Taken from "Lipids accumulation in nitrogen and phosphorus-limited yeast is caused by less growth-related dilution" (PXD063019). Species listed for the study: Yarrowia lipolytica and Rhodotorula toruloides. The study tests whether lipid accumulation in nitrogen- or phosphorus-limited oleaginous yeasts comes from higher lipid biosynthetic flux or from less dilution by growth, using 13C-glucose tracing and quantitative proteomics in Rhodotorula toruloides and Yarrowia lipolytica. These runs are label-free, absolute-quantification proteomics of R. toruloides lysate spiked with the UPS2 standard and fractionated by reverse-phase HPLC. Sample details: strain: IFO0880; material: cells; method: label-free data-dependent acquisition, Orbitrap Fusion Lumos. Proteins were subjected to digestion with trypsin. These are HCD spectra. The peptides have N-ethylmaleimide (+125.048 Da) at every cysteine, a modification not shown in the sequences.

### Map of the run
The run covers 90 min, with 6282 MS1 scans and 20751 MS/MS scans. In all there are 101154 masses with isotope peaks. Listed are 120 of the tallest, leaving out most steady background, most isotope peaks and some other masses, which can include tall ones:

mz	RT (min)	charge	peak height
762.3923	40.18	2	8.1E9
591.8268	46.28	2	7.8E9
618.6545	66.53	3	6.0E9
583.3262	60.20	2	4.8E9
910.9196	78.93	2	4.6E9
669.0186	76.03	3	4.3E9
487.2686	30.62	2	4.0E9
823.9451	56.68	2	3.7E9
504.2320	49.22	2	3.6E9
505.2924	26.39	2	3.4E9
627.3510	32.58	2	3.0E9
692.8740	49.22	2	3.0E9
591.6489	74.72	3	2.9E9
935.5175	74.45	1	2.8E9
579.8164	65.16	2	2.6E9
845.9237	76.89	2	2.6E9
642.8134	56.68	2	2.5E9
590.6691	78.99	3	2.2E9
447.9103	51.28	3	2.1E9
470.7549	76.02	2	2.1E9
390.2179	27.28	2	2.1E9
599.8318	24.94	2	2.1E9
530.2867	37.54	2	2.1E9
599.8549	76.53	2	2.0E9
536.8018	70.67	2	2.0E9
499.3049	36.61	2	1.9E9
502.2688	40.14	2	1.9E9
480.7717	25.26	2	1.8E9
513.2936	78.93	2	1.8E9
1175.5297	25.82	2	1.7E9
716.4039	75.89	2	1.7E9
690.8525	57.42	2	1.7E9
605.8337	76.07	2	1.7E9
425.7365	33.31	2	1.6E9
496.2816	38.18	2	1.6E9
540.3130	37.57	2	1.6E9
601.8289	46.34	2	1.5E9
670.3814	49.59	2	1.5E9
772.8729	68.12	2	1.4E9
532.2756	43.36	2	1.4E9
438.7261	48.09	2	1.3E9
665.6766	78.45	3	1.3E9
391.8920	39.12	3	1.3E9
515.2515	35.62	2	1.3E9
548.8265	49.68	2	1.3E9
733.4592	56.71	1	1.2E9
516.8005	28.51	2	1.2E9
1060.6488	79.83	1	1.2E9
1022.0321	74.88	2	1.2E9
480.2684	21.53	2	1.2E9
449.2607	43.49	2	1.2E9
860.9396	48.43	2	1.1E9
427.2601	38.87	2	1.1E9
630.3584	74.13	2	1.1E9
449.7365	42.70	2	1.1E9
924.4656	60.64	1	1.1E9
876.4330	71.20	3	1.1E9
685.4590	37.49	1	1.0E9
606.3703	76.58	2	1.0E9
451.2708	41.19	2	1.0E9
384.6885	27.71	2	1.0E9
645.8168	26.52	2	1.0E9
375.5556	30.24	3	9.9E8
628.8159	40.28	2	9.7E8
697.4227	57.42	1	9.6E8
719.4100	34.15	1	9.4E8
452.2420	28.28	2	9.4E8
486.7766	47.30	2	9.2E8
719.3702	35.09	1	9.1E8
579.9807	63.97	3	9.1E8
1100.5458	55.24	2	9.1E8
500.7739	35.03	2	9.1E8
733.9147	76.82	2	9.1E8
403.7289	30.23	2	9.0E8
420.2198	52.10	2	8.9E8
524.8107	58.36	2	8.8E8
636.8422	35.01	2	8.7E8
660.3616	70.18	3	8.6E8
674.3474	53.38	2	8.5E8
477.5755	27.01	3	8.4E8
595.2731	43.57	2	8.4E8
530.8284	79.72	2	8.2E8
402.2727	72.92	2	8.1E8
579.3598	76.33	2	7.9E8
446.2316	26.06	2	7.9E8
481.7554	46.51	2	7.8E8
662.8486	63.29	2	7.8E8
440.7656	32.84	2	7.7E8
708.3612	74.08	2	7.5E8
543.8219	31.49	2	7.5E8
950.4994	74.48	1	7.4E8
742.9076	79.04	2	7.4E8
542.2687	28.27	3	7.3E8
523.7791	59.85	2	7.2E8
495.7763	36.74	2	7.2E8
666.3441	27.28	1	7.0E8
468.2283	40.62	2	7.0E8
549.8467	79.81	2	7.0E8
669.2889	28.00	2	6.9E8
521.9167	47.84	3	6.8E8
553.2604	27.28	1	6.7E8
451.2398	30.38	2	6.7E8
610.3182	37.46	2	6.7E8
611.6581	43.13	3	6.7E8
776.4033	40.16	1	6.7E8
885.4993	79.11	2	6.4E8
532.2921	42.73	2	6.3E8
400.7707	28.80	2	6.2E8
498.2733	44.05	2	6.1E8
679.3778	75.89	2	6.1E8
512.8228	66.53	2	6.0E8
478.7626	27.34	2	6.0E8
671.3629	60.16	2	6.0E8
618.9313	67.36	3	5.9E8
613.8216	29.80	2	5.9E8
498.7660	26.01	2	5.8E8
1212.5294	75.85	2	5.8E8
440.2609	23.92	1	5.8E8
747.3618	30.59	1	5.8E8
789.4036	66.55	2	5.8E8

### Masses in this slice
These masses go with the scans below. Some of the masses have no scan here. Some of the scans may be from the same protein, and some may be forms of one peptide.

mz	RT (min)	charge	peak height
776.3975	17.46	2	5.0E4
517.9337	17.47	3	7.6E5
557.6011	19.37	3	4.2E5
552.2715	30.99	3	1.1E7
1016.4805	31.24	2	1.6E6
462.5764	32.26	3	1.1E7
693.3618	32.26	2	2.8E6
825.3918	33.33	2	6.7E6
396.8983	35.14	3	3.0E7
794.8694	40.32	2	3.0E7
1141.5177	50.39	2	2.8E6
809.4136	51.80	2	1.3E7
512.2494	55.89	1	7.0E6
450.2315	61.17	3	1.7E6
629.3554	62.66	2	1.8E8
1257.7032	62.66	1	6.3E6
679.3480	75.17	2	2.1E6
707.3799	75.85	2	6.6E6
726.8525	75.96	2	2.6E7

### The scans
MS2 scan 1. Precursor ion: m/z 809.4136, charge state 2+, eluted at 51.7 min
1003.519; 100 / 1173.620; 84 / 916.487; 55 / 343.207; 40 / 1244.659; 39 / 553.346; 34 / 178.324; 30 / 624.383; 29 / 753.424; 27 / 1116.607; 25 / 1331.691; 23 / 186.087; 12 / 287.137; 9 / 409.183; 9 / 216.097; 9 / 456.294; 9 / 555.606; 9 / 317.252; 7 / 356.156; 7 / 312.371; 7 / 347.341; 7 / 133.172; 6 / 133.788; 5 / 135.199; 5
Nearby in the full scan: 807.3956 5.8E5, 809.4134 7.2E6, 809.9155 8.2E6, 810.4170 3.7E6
ID: ANTSAGLSYEAPIPAR
ID confidence: 0.99
Lower-ranked matches: none
From: Phospholipid-transporting ATPase (AAT19DRAFT_15426, A0A2T0A784)
Fragment annotation: y9 at 1003.52; y11 at 1173.62; y8 at 916.49; y3 at 343.21; y12 at 1244.66; y5 at 553.35; y6 at 624.38; y7 at 753.42; y10 at 1116.61; y13 at 1331.69; b2 at 186.09; b3 at 287.14; internal NT at 216.10; y4 at 456.29; b4-H2O at 356.16

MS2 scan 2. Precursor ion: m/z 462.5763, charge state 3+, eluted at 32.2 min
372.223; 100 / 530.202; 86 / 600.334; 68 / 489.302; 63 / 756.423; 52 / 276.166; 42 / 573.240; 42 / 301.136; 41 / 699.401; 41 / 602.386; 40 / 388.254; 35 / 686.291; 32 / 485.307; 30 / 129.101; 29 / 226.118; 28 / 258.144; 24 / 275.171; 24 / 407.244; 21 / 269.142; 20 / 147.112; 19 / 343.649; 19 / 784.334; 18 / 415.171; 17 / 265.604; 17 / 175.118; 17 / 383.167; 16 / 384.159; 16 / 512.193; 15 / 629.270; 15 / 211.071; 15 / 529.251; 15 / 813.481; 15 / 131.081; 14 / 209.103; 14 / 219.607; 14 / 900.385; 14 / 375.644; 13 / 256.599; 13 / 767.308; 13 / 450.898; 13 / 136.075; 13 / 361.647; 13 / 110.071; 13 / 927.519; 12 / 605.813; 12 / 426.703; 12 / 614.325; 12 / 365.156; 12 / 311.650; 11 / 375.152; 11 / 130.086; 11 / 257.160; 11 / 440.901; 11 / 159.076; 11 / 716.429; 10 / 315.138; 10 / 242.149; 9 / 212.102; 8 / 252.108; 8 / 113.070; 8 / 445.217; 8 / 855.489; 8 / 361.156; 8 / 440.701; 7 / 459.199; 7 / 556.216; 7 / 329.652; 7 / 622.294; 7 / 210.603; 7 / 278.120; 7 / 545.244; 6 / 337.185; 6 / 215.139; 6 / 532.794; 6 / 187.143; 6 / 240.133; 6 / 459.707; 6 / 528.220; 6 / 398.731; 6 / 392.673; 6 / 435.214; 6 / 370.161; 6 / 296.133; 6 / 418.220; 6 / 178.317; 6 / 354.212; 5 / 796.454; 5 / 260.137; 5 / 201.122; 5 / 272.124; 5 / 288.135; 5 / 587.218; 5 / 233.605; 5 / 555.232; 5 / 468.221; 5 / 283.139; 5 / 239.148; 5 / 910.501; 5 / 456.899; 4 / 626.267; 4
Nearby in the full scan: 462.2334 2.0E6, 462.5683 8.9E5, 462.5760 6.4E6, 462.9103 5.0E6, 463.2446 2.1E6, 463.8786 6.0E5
ID: GTYHNPNLTLQK
ID confidence: 0.99
Lower-ranked matches: none
From: Phospholipid-transporting ATPase (AAT19DRAFT_15426, A0A2T0A784)
Fragment annotation: y4 at 489.30; b5 at 573.24; y6-NH3 at 699.40; y5 at 602.39; y3 at 388.25; y1-H2O at 129.10; y2-NH3 at 258.14; y2 at 275.17; y7++ at 407.24; y1 at 147.11; b7 at 784.33; internal YHN at 415.17; b7-NH3++ at 384.16; y7 at 813.48; a2 at 131.08; b7-NH3 at 767.31; immonium Y at 136.08; immonium H at 110.07; y8 at 927.52; y10-NH3++ at 605.81; y10++ at 614.33; y1-NH3 at 130.09; y2-H2O at 257.16; b2 at 159.08; y6 at 716.43; b8-NH3++ at 440.70; b4 at 459.20; b5-NH3 at 556.22; b5-H2O++ at 278.12; a5 at 545.24; y9++ at 532.79; y7-NH3++ at 398.73; b7++ at 392.67; y7-NH3 at 796.45; b5-H2O at 555.23; y8-NH3 at 910.50; precursor-NH3+++ at 456.90

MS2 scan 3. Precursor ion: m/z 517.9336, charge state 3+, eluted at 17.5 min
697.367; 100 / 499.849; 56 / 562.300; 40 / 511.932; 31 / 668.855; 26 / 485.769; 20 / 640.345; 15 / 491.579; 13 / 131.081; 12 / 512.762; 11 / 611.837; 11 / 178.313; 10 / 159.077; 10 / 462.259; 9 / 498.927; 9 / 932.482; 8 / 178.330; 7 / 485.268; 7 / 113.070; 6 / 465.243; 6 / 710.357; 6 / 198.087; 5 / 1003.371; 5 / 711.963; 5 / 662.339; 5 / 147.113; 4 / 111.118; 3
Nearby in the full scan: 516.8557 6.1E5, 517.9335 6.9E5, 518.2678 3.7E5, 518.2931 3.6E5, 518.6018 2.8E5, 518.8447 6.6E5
ID: GTGGGVVGRPHDVSEK
ID confidence: 0.99
Lower-ranked matches: none
From: SAC domain-containing protein (FGENESH: predicted gene_9.310, A0A0K3CJI7)
Fragment annotation: y14++ at 697.37; y10++ at 562.30; precursor-H2O+++ at 511.93; y13++ at 668.86; y12++ at 640.35; a2 at 131.08; y9++ at 512.76; y11++ at 611.84; b2 at 159.08; y4 at 462.26; y15+++ at 498.93; b3-H2O at 198.09; y1 at 147.11

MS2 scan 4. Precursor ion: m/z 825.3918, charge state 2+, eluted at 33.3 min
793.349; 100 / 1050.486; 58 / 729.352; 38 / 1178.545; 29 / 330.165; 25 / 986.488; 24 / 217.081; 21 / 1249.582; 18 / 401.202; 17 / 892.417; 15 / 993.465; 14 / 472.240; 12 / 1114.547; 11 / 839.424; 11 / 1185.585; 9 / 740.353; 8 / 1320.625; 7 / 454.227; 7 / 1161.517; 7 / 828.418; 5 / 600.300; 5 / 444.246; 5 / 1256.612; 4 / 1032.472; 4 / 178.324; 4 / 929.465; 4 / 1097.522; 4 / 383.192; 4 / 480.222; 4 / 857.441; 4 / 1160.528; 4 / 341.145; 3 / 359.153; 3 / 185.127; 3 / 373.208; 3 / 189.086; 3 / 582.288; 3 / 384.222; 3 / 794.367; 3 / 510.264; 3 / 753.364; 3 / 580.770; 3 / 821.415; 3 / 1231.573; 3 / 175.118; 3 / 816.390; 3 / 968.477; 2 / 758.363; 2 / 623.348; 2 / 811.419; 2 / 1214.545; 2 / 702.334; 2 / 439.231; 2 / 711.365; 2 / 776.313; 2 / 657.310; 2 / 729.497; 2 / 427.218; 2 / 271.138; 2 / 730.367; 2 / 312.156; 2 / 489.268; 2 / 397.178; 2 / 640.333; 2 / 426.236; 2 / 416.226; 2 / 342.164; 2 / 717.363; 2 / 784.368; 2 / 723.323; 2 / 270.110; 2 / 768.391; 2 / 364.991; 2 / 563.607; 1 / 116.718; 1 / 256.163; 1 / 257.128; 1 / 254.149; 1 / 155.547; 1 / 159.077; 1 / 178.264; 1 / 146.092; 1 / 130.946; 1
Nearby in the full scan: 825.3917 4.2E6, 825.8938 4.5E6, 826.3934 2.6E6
ID: SELAAQGTVPSESAM(+15.99)R
ID confidence: 0.99
Lower-ranked matches: none
From: Uncharacterized protein (FGENESH: predicted gene_12.215, A0A0K3CKK3)
Fragment annotation: y7 at 793.35; y10 at 1050.49; y7-CH4SO at 729.35; y11 at 1178.55; b3 at 330.17; y10-CH4SO at 986.49; b2 at 217.08; y12 at 1249.58; b4 at 401.20; y8 at 892.42; y9 at 993.47; b5 at 472.24; y11-CH4SO at 1114.55; b9-H2O at 839.42; y12-CH4SO at 1185.59; b8-H2O at 740.35; y13 at 1320.63; b5-H2O at 454.23; y11-NH3 at 1161.52; y8-CH4SO at 828.42; b6 at 600.30; a5 at 444.25; y13-CH4SO at 1256.61; y10-H2O at 1032.47; y9-CH4SO at 929.47; b4-H2O at 383.19; y4 at 480.22; b9 at 857.44; y11-H2O at 1160.53; internal LA at 185.13; a4 at 373.21; a2 at 189.09; b6-H2O at 582.29; internal LAAQ at 384.22; y11-H2O++ at 580.77; y12-H2O at 1231.57; y1 at 175.12; precursor-H2O++ at 816.39; b8 at 758.36; y7-NH3 at 776.31; internal AAQ at 271.14; a8 at 730.37; b3-H2O at 312.16; y4-CH4SO at 416.23; y14++ at 717.36; internal LAA at 256.16; internal GT at 159.08

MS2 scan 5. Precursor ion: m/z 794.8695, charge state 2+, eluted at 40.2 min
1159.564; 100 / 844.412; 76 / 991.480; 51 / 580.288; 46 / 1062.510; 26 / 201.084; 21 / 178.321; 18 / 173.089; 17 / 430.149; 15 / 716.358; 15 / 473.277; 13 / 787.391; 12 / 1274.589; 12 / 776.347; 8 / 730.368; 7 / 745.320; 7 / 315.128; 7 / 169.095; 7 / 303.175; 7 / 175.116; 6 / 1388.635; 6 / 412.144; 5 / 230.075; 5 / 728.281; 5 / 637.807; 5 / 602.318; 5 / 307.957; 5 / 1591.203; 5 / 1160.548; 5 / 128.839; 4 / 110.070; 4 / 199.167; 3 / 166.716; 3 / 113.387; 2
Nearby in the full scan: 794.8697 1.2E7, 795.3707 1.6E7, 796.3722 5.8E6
ID: AENDPAFGANEGLQR
ID confidence: 0.99
Lower-ranked matches: none
From: purine-nucleoside phosphorylase (AAT19DRAFT_16276, A0A2T0A691)
Fragment annotation: y11 at 1159.56; y8 at 844.41; y9 at 991.48; y11++ at 580.29; y10 at 1062.51; b2 at 201.08; a2 at 173.09; b4 at 430.15; y6 at 716.36; y4 at 473.28; y7 at 787.39; y12 at 1274.59; b7 at 745.32; b3 at 315.13; internal PA at 169.10; y2 at 303.18; y1 at 175.12; y13 at 1388.64; b4-H2O at 412.14; internal ND at 230.08; b7-NH3 at 728.28; y12++ at 637.81; y5 at 602.32

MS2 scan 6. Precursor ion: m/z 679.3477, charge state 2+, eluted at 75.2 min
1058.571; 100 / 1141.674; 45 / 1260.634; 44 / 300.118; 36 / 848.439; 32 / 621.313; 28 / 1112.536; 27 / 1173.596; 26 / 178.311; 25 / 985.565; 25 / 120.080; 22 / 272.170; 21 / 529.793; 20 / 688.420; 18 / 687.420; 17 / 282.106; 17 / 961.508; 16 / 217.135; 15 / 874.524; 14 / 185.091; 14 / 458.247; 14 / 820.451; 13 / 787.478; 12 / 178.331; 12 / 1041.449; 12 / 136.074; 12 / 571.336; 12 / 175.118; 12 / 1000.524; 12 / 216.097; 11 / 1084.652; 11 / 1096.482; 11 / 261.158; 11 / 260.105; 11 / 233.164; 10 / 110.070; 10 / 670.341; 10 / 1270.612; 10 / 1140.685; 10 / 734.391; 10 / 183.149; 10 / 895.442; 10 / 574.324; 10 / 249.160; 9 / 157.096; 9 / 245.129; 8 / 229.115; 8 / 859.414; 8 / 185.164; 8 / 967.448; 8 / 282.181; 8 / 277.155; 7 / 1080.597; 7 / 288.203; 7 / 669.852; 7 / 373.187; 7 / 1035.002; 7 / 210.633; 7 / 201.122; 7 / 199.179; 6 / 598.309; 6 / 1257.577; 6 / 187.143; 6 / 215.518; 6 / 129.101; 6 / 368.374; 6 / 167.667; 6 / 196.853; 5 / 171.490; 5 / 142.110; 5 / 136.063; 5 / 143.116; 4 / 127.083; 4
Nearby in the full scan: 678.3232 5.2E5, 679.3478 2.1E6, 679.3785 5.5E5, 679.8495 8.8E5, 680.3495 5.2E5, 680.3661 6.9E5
ID: PSDPLNLYWPR
ID confidence: 0.99
Lower-ranked matches: none
From: SAC domain-containing protein (FGENESH: predicted gene_9.310, A0A0K3CJI7)
Fragment annotation: y8 at 1058.57; y10 at 1260.63; b3 at 300.12; y6 at 848.44; y4 at 621.31; y9 at 1173.60; y2 at 272.17; y8++ at 529.79; b3-H2O at 282.11; y7 at 961.51; b2 at 185.09; y3 at 458.25; immonium Y at 136.07; y1 at 175.12; precursor-H2O++ at 670.34; y5 at 734.39; internal LY-CO at 249.16; a2 at 157.10; internal LY at 277.16

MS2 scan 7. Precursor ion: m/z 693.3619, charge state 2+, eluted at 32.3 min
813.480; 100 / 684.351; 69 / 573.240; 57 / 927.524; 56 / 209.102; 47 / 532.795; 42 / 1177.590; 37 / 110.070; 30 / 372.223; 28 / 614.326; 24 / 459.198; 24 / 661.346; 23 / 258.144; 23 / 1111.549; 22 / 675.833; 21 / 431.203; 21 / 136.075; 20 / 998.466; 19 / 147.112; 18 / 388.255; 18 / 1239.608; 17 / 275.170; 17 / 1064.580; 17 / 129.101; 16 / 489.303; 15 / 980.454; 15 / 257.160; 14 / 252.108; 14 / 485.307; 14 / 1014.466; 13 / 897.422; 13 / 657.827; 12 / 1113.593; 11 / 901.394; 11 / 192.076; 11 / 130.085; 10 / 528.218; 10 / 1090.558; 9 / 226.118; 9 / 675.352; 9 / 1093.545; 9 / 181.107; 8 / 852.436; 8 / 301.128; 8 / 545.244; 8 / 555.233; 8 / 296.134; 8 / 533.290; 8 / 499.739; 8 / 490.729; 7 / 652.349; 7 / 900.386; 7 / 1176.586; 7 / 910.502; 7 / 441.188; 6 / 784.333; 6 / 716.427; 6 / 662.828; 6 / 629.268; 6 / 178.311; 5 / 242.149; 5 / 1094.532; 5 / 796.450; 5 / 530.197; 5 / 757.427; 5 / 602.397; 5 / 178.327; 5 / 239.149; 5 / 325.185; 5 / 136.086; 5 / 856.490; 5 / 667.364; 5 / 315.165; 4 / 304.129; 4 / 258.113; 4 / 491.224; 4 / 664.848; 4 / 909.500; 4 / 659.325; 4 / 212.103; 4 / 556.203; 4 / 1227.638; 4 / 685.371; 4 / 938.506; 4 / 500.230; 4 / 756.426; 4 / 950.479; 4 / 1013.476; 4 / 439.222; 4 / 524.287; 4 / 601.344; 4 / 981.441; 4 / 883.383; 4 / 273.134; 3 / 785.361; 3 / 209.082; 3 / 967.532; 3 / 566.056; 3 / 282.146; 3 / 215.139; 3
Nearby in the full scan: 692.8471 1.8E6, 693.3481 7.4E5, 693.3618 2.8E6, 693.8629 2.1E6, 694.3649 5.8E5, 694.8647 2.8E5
The same neutral mass as scan 2, in a different charge state and at about the same time. Shared peaks include that scan's y2, y3, y4, y6, y7, y8, y9++ and y10++.
ID: GTYHNPNLTLQK
ID confidence: 0.99
Lower-ranked matches: none
From: Phospholipid-transporting ATPase (AAT19DRAFT_15426, A0A2T0A784)
Fragment annotation: y7 at 813.48; precursor-H2O++ at 684.35; b5 at 573.24; y8 at 927.52; y9++ at 532.80; immonium H at 110.07; y10++ at 614.33; b4 at 459.20; y2-NH3 at 258.14; b10 at 1111.55; a4 at 431.20; immonium Y at 136.08; b9 at 998.47; y1 at 147.11; y3 at 388.26; b11 at 1239.61; y2 at 275.17; y9 at 1064.58; y1-H2O at 129.10; y4 at 489.30; b9-H2O at 980.45; y2-H2O at 257.16; internal HN at 252.11; b8 at 897.42; y1-NH3 at 130.09; b10-H2O at 1093.55; internal YH at 301.13; a5 at 545.24; b5-H2O at 555.23; b9++ at 499.74; b9-H2O++ at 490.73; y8-NH3 at 910.50; b4-H2O at 441.19; b7 at 784.33; y6 at 716.43; internal LQ at 242.15; b10-NH3 at 1094.53; y7-NH3 at 796.45; internal PNL at 325.19; b3-H2O at 304.13; b9-NH3++ at 491.22; y11++ at 664.85; internal NP at 212.10; y10 at 1227.64; b9-NH3 at 981.44; internal YH-CO at 273.13; internal LT at 215.14
Likely co-fragmented peptide: AHSSM(+15.99)VGVDLPQK/2 at m/z 692.85, with b2 at 209.10; b3 at 296.13; y3 at 372.22; y4 at 485.31; b5 at 530.20; b6 at 629.27; y7 at 756.43; b8 at 785.36; b9 at 900.39; y11 at 1176.59

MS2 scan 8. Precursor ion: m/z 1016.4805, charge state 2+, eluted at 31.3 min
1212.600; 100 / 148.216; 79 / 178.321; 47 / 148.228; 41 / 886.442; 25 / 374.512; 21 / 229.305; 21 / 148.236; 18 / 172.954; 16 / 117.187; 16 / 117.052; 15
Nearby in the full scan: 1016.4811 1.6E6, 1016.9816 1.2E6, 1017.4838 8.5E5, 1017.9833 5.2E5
ID: STLDSSASAPASAPAGQTAEGR
ID confidence: 0.60
Lower-ranked matches: none
From: Uncharacterized protein (FGENESH: predicted gene_12.215, A0A0K3CKK3), if the peptide is right
Fragment annotation: y13 at 1212.60; y9 at 886.44

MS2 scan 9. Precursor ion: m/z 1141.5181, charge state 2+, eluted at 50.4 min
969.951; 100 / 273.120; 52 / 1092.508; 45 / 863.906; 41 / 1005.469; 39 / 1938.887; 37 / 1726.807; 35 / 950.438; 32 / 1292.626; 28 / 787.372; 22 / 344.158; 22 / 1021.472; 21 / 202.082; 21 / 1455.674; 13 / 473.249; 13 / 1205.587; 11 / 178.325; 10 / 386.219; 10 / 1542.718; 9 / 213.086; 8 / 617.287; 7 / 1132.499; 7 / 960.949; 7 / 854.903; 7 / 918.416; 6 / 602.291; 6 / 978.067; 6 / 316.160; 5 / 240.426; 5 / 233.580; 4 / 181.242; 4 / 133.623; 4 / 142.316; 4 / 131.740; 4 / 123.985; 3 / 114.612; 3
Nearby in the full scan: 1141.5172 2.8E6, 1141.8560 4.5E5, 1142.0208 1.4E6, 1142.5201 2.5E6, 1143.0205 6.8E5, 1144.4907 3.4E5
ID: SNAAPDPSSYSIAAYGQESPNR
ID confidence: 0.99
Lower-ranked matches: none
From: SAC domain-containing protein (FGENESH: predicted gene_9.310, A0A0K3CJI7)
Fragment annotation: y18++ at 969.95; b3 at 273.12; y10 at 1092.51; y16++ at 863.91; y19++ at 1005.47; y18 at 1938.89; y16 at 1726.81; y8 at 950.44; y12 at 1292.63; y7 at 787.37; b4 at 344.16; y9 at 1021.47; b2 at 202.08; y13 at 1455.67; y4 at 473.25; y11 at 1205.59; y3 at 386.22; y14 at 1542.72; internal PD at 213.09; y18-H2O++ at 960.95; y16-H2O++ at 854.90; y5 at 602.29; a4 at 316.16

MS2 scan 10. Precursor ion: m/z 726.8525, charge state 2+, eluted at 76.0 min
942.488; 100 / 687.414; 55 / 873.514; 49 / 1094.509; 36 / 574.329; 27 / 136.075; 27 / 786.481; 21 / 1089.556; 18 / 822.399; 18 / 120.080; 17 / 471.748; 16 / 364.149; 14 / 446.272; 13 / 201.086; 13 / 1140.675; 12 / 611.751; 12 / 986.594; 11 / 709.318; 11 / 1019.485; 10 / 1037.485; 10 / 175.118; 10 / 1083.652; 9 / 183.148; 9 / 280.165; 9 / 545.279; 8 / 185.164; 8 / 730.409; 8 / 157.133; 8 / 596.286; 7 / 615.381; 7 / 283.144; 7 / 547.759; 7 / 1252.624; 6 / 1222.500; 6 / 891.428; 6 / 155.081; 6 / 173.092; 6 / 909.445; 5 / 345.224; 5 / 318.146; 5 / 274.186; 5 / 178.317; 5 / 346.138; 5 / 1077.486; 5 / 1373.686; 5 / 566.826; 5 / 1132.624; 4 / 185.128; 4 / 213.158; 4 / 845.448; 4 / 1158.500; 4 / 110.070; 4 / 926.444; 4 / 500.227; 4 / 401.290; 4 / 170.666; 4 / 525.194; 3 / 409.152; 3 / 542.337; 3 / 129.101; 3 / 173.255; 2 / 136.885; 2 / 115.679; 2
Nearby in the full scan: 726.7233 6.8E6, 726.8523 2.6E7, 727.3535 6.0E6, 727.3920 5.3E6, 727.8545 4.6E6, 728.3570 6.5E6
ID: EAYFPDDVDILR
ID confidence: 0.99
Lower-ranked matches: none
From: Phospholipid-transporting ATPase (AAT19DRAFT_15426, A0A2T0A784)
Fragment annotation: y8 at 942.49; immonium Y at 136.08; y9 at 1089.56; immonium F at 120.08; y8++ at 471.75; b3 at 364.15; b2 at 201.09; y1 at 175.12; y9++ at 545.28; y6 at 730.41; y5 at 615.38; y10 at 1252.62; a2 at 173.09; b3-H2O at 346.14; y7 at 845.45; y3 at 401.29

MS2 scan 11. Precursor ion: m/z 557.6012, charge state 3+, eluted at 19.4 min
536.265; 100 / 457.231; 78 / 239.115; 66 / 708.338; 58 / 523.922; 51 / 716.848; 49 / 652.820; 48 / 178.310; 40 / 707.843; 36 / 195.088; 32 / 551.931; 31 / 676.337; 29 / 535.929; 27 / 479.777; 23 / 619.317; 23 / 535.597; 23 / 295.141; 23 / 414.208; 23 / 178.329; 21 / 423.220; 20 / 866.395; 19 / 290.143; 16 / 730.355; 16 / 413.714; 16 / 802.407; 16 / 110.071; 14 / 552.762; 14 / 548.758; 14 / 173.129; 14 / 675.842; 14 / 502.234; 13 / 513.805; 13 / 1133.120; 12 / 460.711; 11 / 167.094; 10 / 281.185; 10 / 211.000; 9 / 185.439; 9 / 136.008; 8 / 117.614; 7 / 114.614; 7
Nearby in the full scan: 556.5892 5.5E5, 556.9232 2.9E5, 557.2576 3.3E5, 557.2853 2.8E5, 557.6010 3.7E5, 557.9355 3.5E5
ID: THQSLTHDM(+15.99)STGLAR
ID confidence: 0.90
Lower-ranked matches: none
From: Phospholipid-transporting ATPase (AAT19DRAFT_15426, A0A2T0A784)
Fragment annotation: b2 at 239.12; y13-NH3++ at 708.34; y14+++ at 523.92; y13++ at 716.85; y12++ at 652.82; y13-H2O++ at 707.84; precursor-NH3+++ at 551.93; y8 at 866.40; y8-CH4SO at 802.41; immonium H at 110.07; y10++ at 552.76; y9++ at 502.23; b8++ at 460.71

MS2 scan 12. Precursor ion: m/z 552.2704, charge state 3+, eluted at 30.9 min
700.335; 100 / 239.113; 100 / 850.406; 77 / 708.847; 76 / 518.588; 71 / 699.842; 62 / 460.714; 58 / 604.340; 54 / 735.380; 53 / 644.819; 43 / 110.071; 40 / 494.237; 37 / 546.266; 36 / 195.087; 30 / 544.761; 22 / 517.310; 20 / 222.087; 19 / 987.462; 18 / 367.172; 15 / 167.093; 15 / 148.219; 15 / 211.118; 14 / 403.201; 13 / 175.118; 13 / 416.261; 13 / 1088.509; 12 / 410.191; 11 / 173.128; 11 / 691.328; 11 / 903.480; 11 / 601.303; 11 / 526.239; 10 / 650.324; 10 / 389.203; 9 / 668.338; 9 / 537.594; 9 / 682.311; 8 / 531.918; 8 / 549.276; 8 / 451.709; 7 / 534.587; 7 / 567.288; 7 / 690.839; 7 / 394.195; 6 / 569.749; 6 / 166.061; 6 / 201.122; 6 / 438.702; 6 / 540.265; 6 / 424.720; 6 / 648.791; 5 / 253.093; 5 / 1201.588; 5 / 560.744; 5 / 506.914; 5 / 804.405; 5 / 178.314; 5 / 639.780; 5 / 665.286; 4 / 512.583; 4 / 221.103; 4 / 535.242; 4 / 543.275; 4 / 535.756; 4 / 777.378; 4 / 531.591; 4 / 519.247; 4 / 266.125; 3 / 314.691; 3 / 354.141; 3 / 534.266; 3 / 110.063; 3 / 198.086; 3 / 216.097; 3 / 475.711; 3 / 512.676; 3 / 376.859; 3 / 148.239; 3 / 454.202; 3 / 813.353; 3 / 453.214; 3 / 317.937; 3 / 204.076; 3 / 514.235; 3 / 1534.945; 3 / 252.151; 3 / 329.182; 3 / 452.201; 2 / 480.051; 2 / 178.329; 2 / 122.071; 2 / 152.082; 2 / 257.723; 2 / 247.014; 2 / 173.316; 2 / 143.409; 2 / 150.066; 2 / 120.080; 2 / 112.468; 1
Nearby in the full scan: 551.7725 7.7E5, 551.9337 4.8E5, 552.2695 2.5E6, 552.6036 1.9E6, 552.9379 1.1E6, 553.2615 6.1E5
Compared with scan 11, the neutral mass is about 15.99 Da lighter. Shared peaks include scan 11's b2 and b8++. Moved by the same mass, divided by the ion's charge: scan 11's y8 to 850.41, y9++ to 494.24, y10++ to 544.76, y12++ to 644.82, y13++ to 708.85.
ID: THQSLTHDMSTGLAR
ID confidence: 0.99
Lower-ranked matches: none
From: Phospholipid-transporting ATPase (AAT19DRAFT_15426, A0A2T0A784)
Fragment annotation: y13-NH3++ at 700.34; b2 at 239.11; y8 at 850.41; y13++ at 708.85; y14+++ at 518.59; y13-H2O++ at 699.84; b8++ at 460.71; y6 at 604.34; y7 at 735.38; y12++ at 644.82; immonium H at 110.07; y9++ at 494.24; precursor-H2O+++ at 546.27; y10++ at 544.76; y5 at 517.31; y9 at 987.46; b3 at 367.17; a2 at 211.12; b7++ at 403.20; y1 at 175.12; y4 at 416.26; y10 at 1088.51; internal SL-CO at 173.13; y11++ at 601.30; b9++ at 526.24; b6-H2O at 650.32; b6 at 668.34; b5-H2O at 549.28; b8-H2O++ at 451.71; b5 at 567.29; b7-H2O++ at 394.20; b10++ at 569.75; internal SL at 201.12; b12++ at 648.79; internal HD at 253.09; y11 at 1201.59; b10-H2O++ at 560.74; b12-H2O++ at 639.78; b2-H2O at 221.10; y10-H2O++ at 535.76; y14++ at 777.38; internal HQ at 266.13; internal THD at 354.14; internal QS-H2O at 198.09; internal QS at 216.10; b4 at 454.20; internal QSL at 329.18; b8-NH3++ at 452.20

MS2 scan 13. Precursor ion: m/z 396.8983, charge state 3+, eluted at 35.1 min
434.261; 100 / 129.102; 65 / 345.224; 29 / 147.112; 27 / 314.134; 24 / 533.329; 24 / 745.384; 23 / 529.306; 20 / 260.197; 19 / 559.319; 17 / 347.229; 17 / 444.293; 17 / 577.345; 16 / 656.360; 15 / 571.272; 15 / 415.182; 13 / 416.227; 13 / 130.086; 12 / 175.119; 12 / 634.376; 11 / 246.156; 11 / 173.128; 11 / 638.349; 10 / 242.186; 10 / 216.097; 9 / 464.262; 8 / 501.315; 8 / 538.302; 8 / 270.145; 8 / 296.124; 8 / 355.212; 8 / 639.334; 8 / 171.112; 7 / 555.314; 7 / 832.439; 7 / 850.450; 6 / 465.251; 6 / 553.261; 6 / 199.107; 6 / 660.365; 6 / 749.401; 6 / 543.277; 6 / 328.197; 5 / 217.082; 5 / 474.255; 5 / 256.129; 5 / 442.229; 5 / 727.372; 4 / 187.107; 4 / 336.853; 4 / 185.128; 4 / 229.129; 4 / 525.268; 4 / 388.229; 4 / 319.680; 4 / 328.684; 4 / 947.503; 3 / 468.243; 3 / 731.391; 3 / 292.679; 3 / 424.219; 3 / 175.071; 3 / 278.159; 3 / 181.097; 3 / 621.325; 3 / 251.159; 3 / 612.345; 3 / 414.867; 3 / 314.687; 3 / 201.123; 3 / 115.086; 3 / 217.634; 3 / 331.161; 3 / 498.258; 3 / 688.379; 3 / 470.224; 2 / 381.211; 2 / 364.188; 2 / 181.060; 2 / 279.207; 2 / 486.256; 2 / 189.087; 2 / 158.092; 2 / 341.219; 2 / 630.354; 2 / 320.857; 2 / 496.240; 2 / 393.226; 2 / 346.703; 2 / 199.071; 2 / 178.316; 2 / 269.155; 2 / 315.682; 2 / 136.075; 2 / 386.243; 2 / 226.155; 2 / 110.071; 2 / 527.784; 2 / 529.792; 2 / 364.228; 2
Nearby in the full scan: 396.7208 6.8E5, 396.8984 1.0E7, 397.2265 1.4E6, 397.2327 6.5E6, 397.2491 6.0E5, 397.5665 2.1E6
ID: LKPTDTVSSLK
ID confidence: 0.99
Lower-ranked matches: none
From: Ubiquitin-like domain-containing protein (FGENESH: predicted gene_17.10, A0A0K3CVG8)
Fragment annotation: y4 at 434.26; y1-H2O at 129.10; y1 at 147.11; internal PTD at 314.13; y5 at 533.33; y2 at 260.20; y3 at 347.23; b6 at 656.36; internal PTDT at 415.18; y1-NH3 at 130.09; y6 at 634.38; internal TV-CO at 173.13; b6-H2O at 638.35; b2 at 242.19; y10++ at 538.30; internal PTD-H2O at 296.12; b6-NH3 at 639.33; internal PT-CO at 171.11; b5 at 555.31; y8-H2O at 832.44; y8 at 850.45; b9++ at 465.25; internal PT at 199.11; y7 at 749.40; internal TD at 217.08; y9++ at 474.26; internal KPTD at 442.23; internal VS at 187.11; b6-H2O++ at 319.68; b6++ at 328.68; y9 at 947.50; y7-H2O at 731.39; internal SS at 175.07; b5++ at 278.16; internal PT-H2O at 181.10; internal TV at 201.12; y4++ at 217.63; internal TD-CO at 189.09; internal TD-H2O at 199.07; b5-H2O++ at 269.16; internal KP at 226.16; y10-NH3++ at 529.79

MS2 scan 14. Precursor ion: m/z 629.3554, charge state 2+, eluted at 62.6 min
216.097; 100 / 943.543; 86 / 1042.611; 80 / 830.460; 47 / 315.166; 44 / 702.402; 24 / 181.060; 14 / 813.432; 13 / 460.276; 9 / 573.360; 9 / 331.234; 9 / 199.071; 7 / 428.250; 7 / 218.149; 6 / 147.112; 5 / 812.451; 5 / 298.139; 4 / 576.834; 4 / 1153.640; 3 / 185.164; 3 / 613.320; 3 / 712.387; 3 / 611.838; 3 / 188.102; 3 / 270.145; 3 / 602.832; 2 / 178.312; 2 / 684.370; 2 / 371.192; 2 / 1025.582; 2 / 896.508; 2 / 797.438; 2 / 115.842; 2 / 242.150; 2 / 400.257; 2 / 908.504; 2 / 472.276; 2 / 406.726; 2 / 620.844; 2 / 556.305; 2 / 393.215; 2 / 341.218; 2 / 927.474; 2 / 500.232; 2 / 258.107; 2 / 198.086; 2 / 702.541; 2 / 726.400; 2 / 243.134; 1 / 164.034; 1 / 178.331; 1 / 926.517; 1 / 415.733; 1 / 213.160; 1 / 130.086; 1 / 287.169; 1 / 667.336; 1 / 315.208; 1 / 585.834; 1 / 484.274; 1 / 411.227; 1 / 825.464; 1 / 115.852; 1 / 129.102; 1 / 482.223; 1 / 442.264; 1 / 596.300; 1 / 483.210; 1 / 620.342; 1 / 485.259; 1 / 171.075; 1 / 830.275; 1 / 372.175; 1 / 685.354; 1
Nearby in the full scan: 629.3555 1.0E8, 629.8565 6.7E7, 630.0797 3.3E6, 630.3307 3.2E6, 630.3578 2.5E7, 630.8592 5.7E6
ID: SQVLQELELAK
ID confidence: 0.99
Lower-ranked matches: none
From: Uncharacterized protein (FGENESH: predicted gene_12.215, A0A0K3CKK3)
Fragment annotation: b2 at 216.10; y8 at 943.54; y9 at 1042.61; y7 at 830.46; b3 at 315.17; y6 at 702.40; y7-NH3 at 813.43; y4 at 460.28; y5 at 573.36; y3 at 331.23; b2-NH3 at 199.07; b4 at 428.25; y2 at 218.15; y1 at 147.11; y7-H2O at 812.45; b3-NH3 at 298.14; y10-H2O++ at 576.83; y10-NH3 at 1153.64; internal VL-CO at 185.16; a2 at 188.10; internal LQE at 371.19; y9-NH3 at 1025.58; internal LQ at 242.15; a4 at 400.26; y8++ at 472.28; y7-H2O++ at 406.73; precursor-NH3++ at 620.84; b5 at 556.31; internal QVL at 341.22; b8 at 927.47; internal QELE at 500.23; internal QE at 258.11; b2-H2O at 198.09; internal EL at 243.13; y8-NH3 at 926.52; y7++ at 415.73; internal VL at 213.16; y1-NH3 at 130.09; a3 at 287.17; b6-H2O at 667.34; y10++ at 585.83; internal LQEL at 484.27; b4-NH3 at 411.23; y1-H2O at 129.10; y4-H2O at 442.26; internal ELEL at 485.26; internal ELE at 372.18; b6 at 685.35

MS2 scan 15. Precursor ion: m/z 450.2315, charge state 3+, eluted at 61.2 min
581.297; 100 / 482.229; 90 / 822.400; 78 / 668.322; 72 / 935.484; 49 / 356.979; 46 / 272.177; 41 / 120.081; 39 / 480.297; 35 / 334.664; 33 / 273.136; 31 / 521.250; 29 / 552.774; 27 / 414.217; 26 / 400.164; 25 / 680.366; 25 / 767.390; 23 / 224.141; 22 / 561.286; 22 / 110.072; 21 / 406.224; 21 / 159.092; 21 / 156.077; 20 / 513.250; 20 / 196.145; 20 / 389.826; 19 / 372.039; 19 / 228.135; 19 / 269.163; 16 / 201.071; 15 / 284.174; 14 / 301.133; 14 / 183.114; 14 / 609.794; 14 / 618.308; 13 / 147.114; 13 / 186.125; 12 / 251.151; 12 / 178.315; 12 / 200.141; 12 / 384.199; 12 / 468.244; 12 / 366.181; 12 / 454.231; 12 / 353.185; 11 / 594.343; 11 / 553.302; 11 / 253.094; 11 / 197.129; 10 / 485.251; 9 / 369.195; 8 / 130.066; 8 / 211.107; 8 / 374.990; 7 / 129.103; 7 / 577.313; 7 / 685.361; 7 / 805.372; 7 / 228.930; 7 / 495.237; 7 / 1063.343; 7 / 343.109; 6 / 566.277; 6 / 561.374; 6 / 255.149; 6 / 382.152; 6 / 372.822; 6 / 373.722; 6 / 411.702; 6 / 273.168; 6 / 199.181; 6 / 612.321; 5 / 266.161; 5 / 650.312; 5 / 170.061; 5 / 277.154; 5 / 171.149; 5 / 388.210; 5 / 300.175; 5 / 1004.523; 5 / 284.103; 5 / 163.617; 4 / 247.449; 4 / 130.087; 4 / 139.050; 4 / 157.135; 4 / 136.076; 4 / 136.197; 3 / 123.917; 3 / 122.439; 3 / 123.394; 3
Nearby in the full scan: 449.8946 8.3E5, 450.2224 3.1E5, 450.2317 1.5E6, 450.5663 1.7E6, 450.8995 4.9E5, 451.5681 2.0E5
ID: INWICNPVHK
ID confidence: 0.99
Lower-ranked matches: none
From: Ribosomal protein L15 (Rt10032_c01g0088, A0A511K6U7)
Fragment annotation: y6 at 822.40; y7 at 935.48; y4 at 480.30; y8-NH3++ at 552.77; b3 at 414.22; y8++ at 561.29; immonium H at 110.07; immonium W at 159.09; b2 at 228.14; y2 at 284.17; y9-NH3++ at 609.79; y9++ at 618.31; y1 at 147.11; a2 at 200.14; y7++ at 468.24; y5 at 594.34; b2-NH3 at 211.11; y1-H2O at 129.10; y5-NH3 at 577.31; y6-NH3 at 805.37; y6++ at 411.70; y2-H2O at 266.16; y1-NH3 at 130.09

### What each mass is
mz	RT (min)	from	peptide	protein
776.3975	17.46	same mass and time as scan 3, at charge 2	GTGGGVVGRPHDVSEK	SAC domain-containing protein (A0A0K3CJI7)
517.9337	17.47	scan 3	GTGGGVVGRPHDVSEK	SAC domain-containing protein (A0A0K3CJI7)
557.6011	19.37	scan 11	THQSLTHDM(+15.99)STGLAR	Phospholipid-transporting ATPase (A0A2T0A784)
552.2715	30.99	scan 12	THQSLTHDMSTGLAR	Phospholipid-transporting ATPase (A0A2T0A784)
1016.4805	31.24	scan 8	STLDSSASAPASAPAGQTAEGR (uncertain)	Uncharacterized protein (A0A0K3CKK3), if the peptide is right
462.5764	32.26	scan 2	GTYHNPNLTLQK	Phospholipid-transporting ATPase (A0A2T0A784)
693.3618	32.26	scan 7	GTYHNPNLTLQK	Phospholipid-transporting ATPase (A0A2T0A784)
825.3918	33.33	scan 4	SELAAQGTVPSESAM(+15.99)R	Uncharacterized protein (A0A0K3CKK3)
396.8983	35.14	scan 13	LKPTDTVSSLK	Ubiquitin-like domain-containing protein (A0A0K3CVG8)
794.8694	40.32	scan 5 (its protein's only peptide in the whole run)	AENDPAFGANEGLQR	purine-nucleoside phosphorylase (A0A2T0A691) (rests on one peptide)
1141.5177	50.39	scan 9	SNAAPDPSSYSIAAYGQESPNR	SAC domain-containing protein (A0A0K3CJI7)
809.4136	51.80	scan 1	ANTSAGLSYEAPIPAR	Phospholipid-transporting ATPase (A0A2T0A784)
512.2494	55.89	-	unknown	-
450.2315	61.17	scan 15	INWICNPVHK	Ribosomal protein L15 (A0A511K6U7)
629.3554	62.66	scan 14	SQVLQELELAK	Uncharacterized protein (A0A0K3CKK3)
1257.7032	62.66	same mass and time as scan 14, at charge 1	SQVLQELELAK	Uncharacterized protein (A0A0K3CKK3)
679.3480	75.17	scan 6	PSDPLNLYWPR	SAC domain-containing protein (A0A0K3CJI7)
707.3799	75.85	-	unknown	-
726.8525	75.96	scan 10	EAYFPDDVDILR	Phospholipid-transporting ATPase (A0A2T0A784)

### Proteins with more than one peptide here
- Scans 1, 2, 7, 10, 11 and 12: 4 peptides of Phospholipid-transporting ATPase (AAT19DRAFT_15426, A0A2T0A784). These scans cover residues 187-198, 320-335, 1429-1440 and 1510-1524 of its 1638 residues.
- Scans 3, 6 and 9: 3 peptides of SAC domain-containing protein (FGENESH: predicted gene_9.310, A0A0K3CJI7). These scans cover residues 843-858, 1069-1090 and 1525-1535 of its 1682 residues.
- Scans 4 and 14: 2 peptides of Uncharacterized protein (FGENESH: predicted gene_12.215, A0A0K3CKK3). These scans cover residues 97-112 and 146-156 of its 168 residues. Scan 8 may belong here too.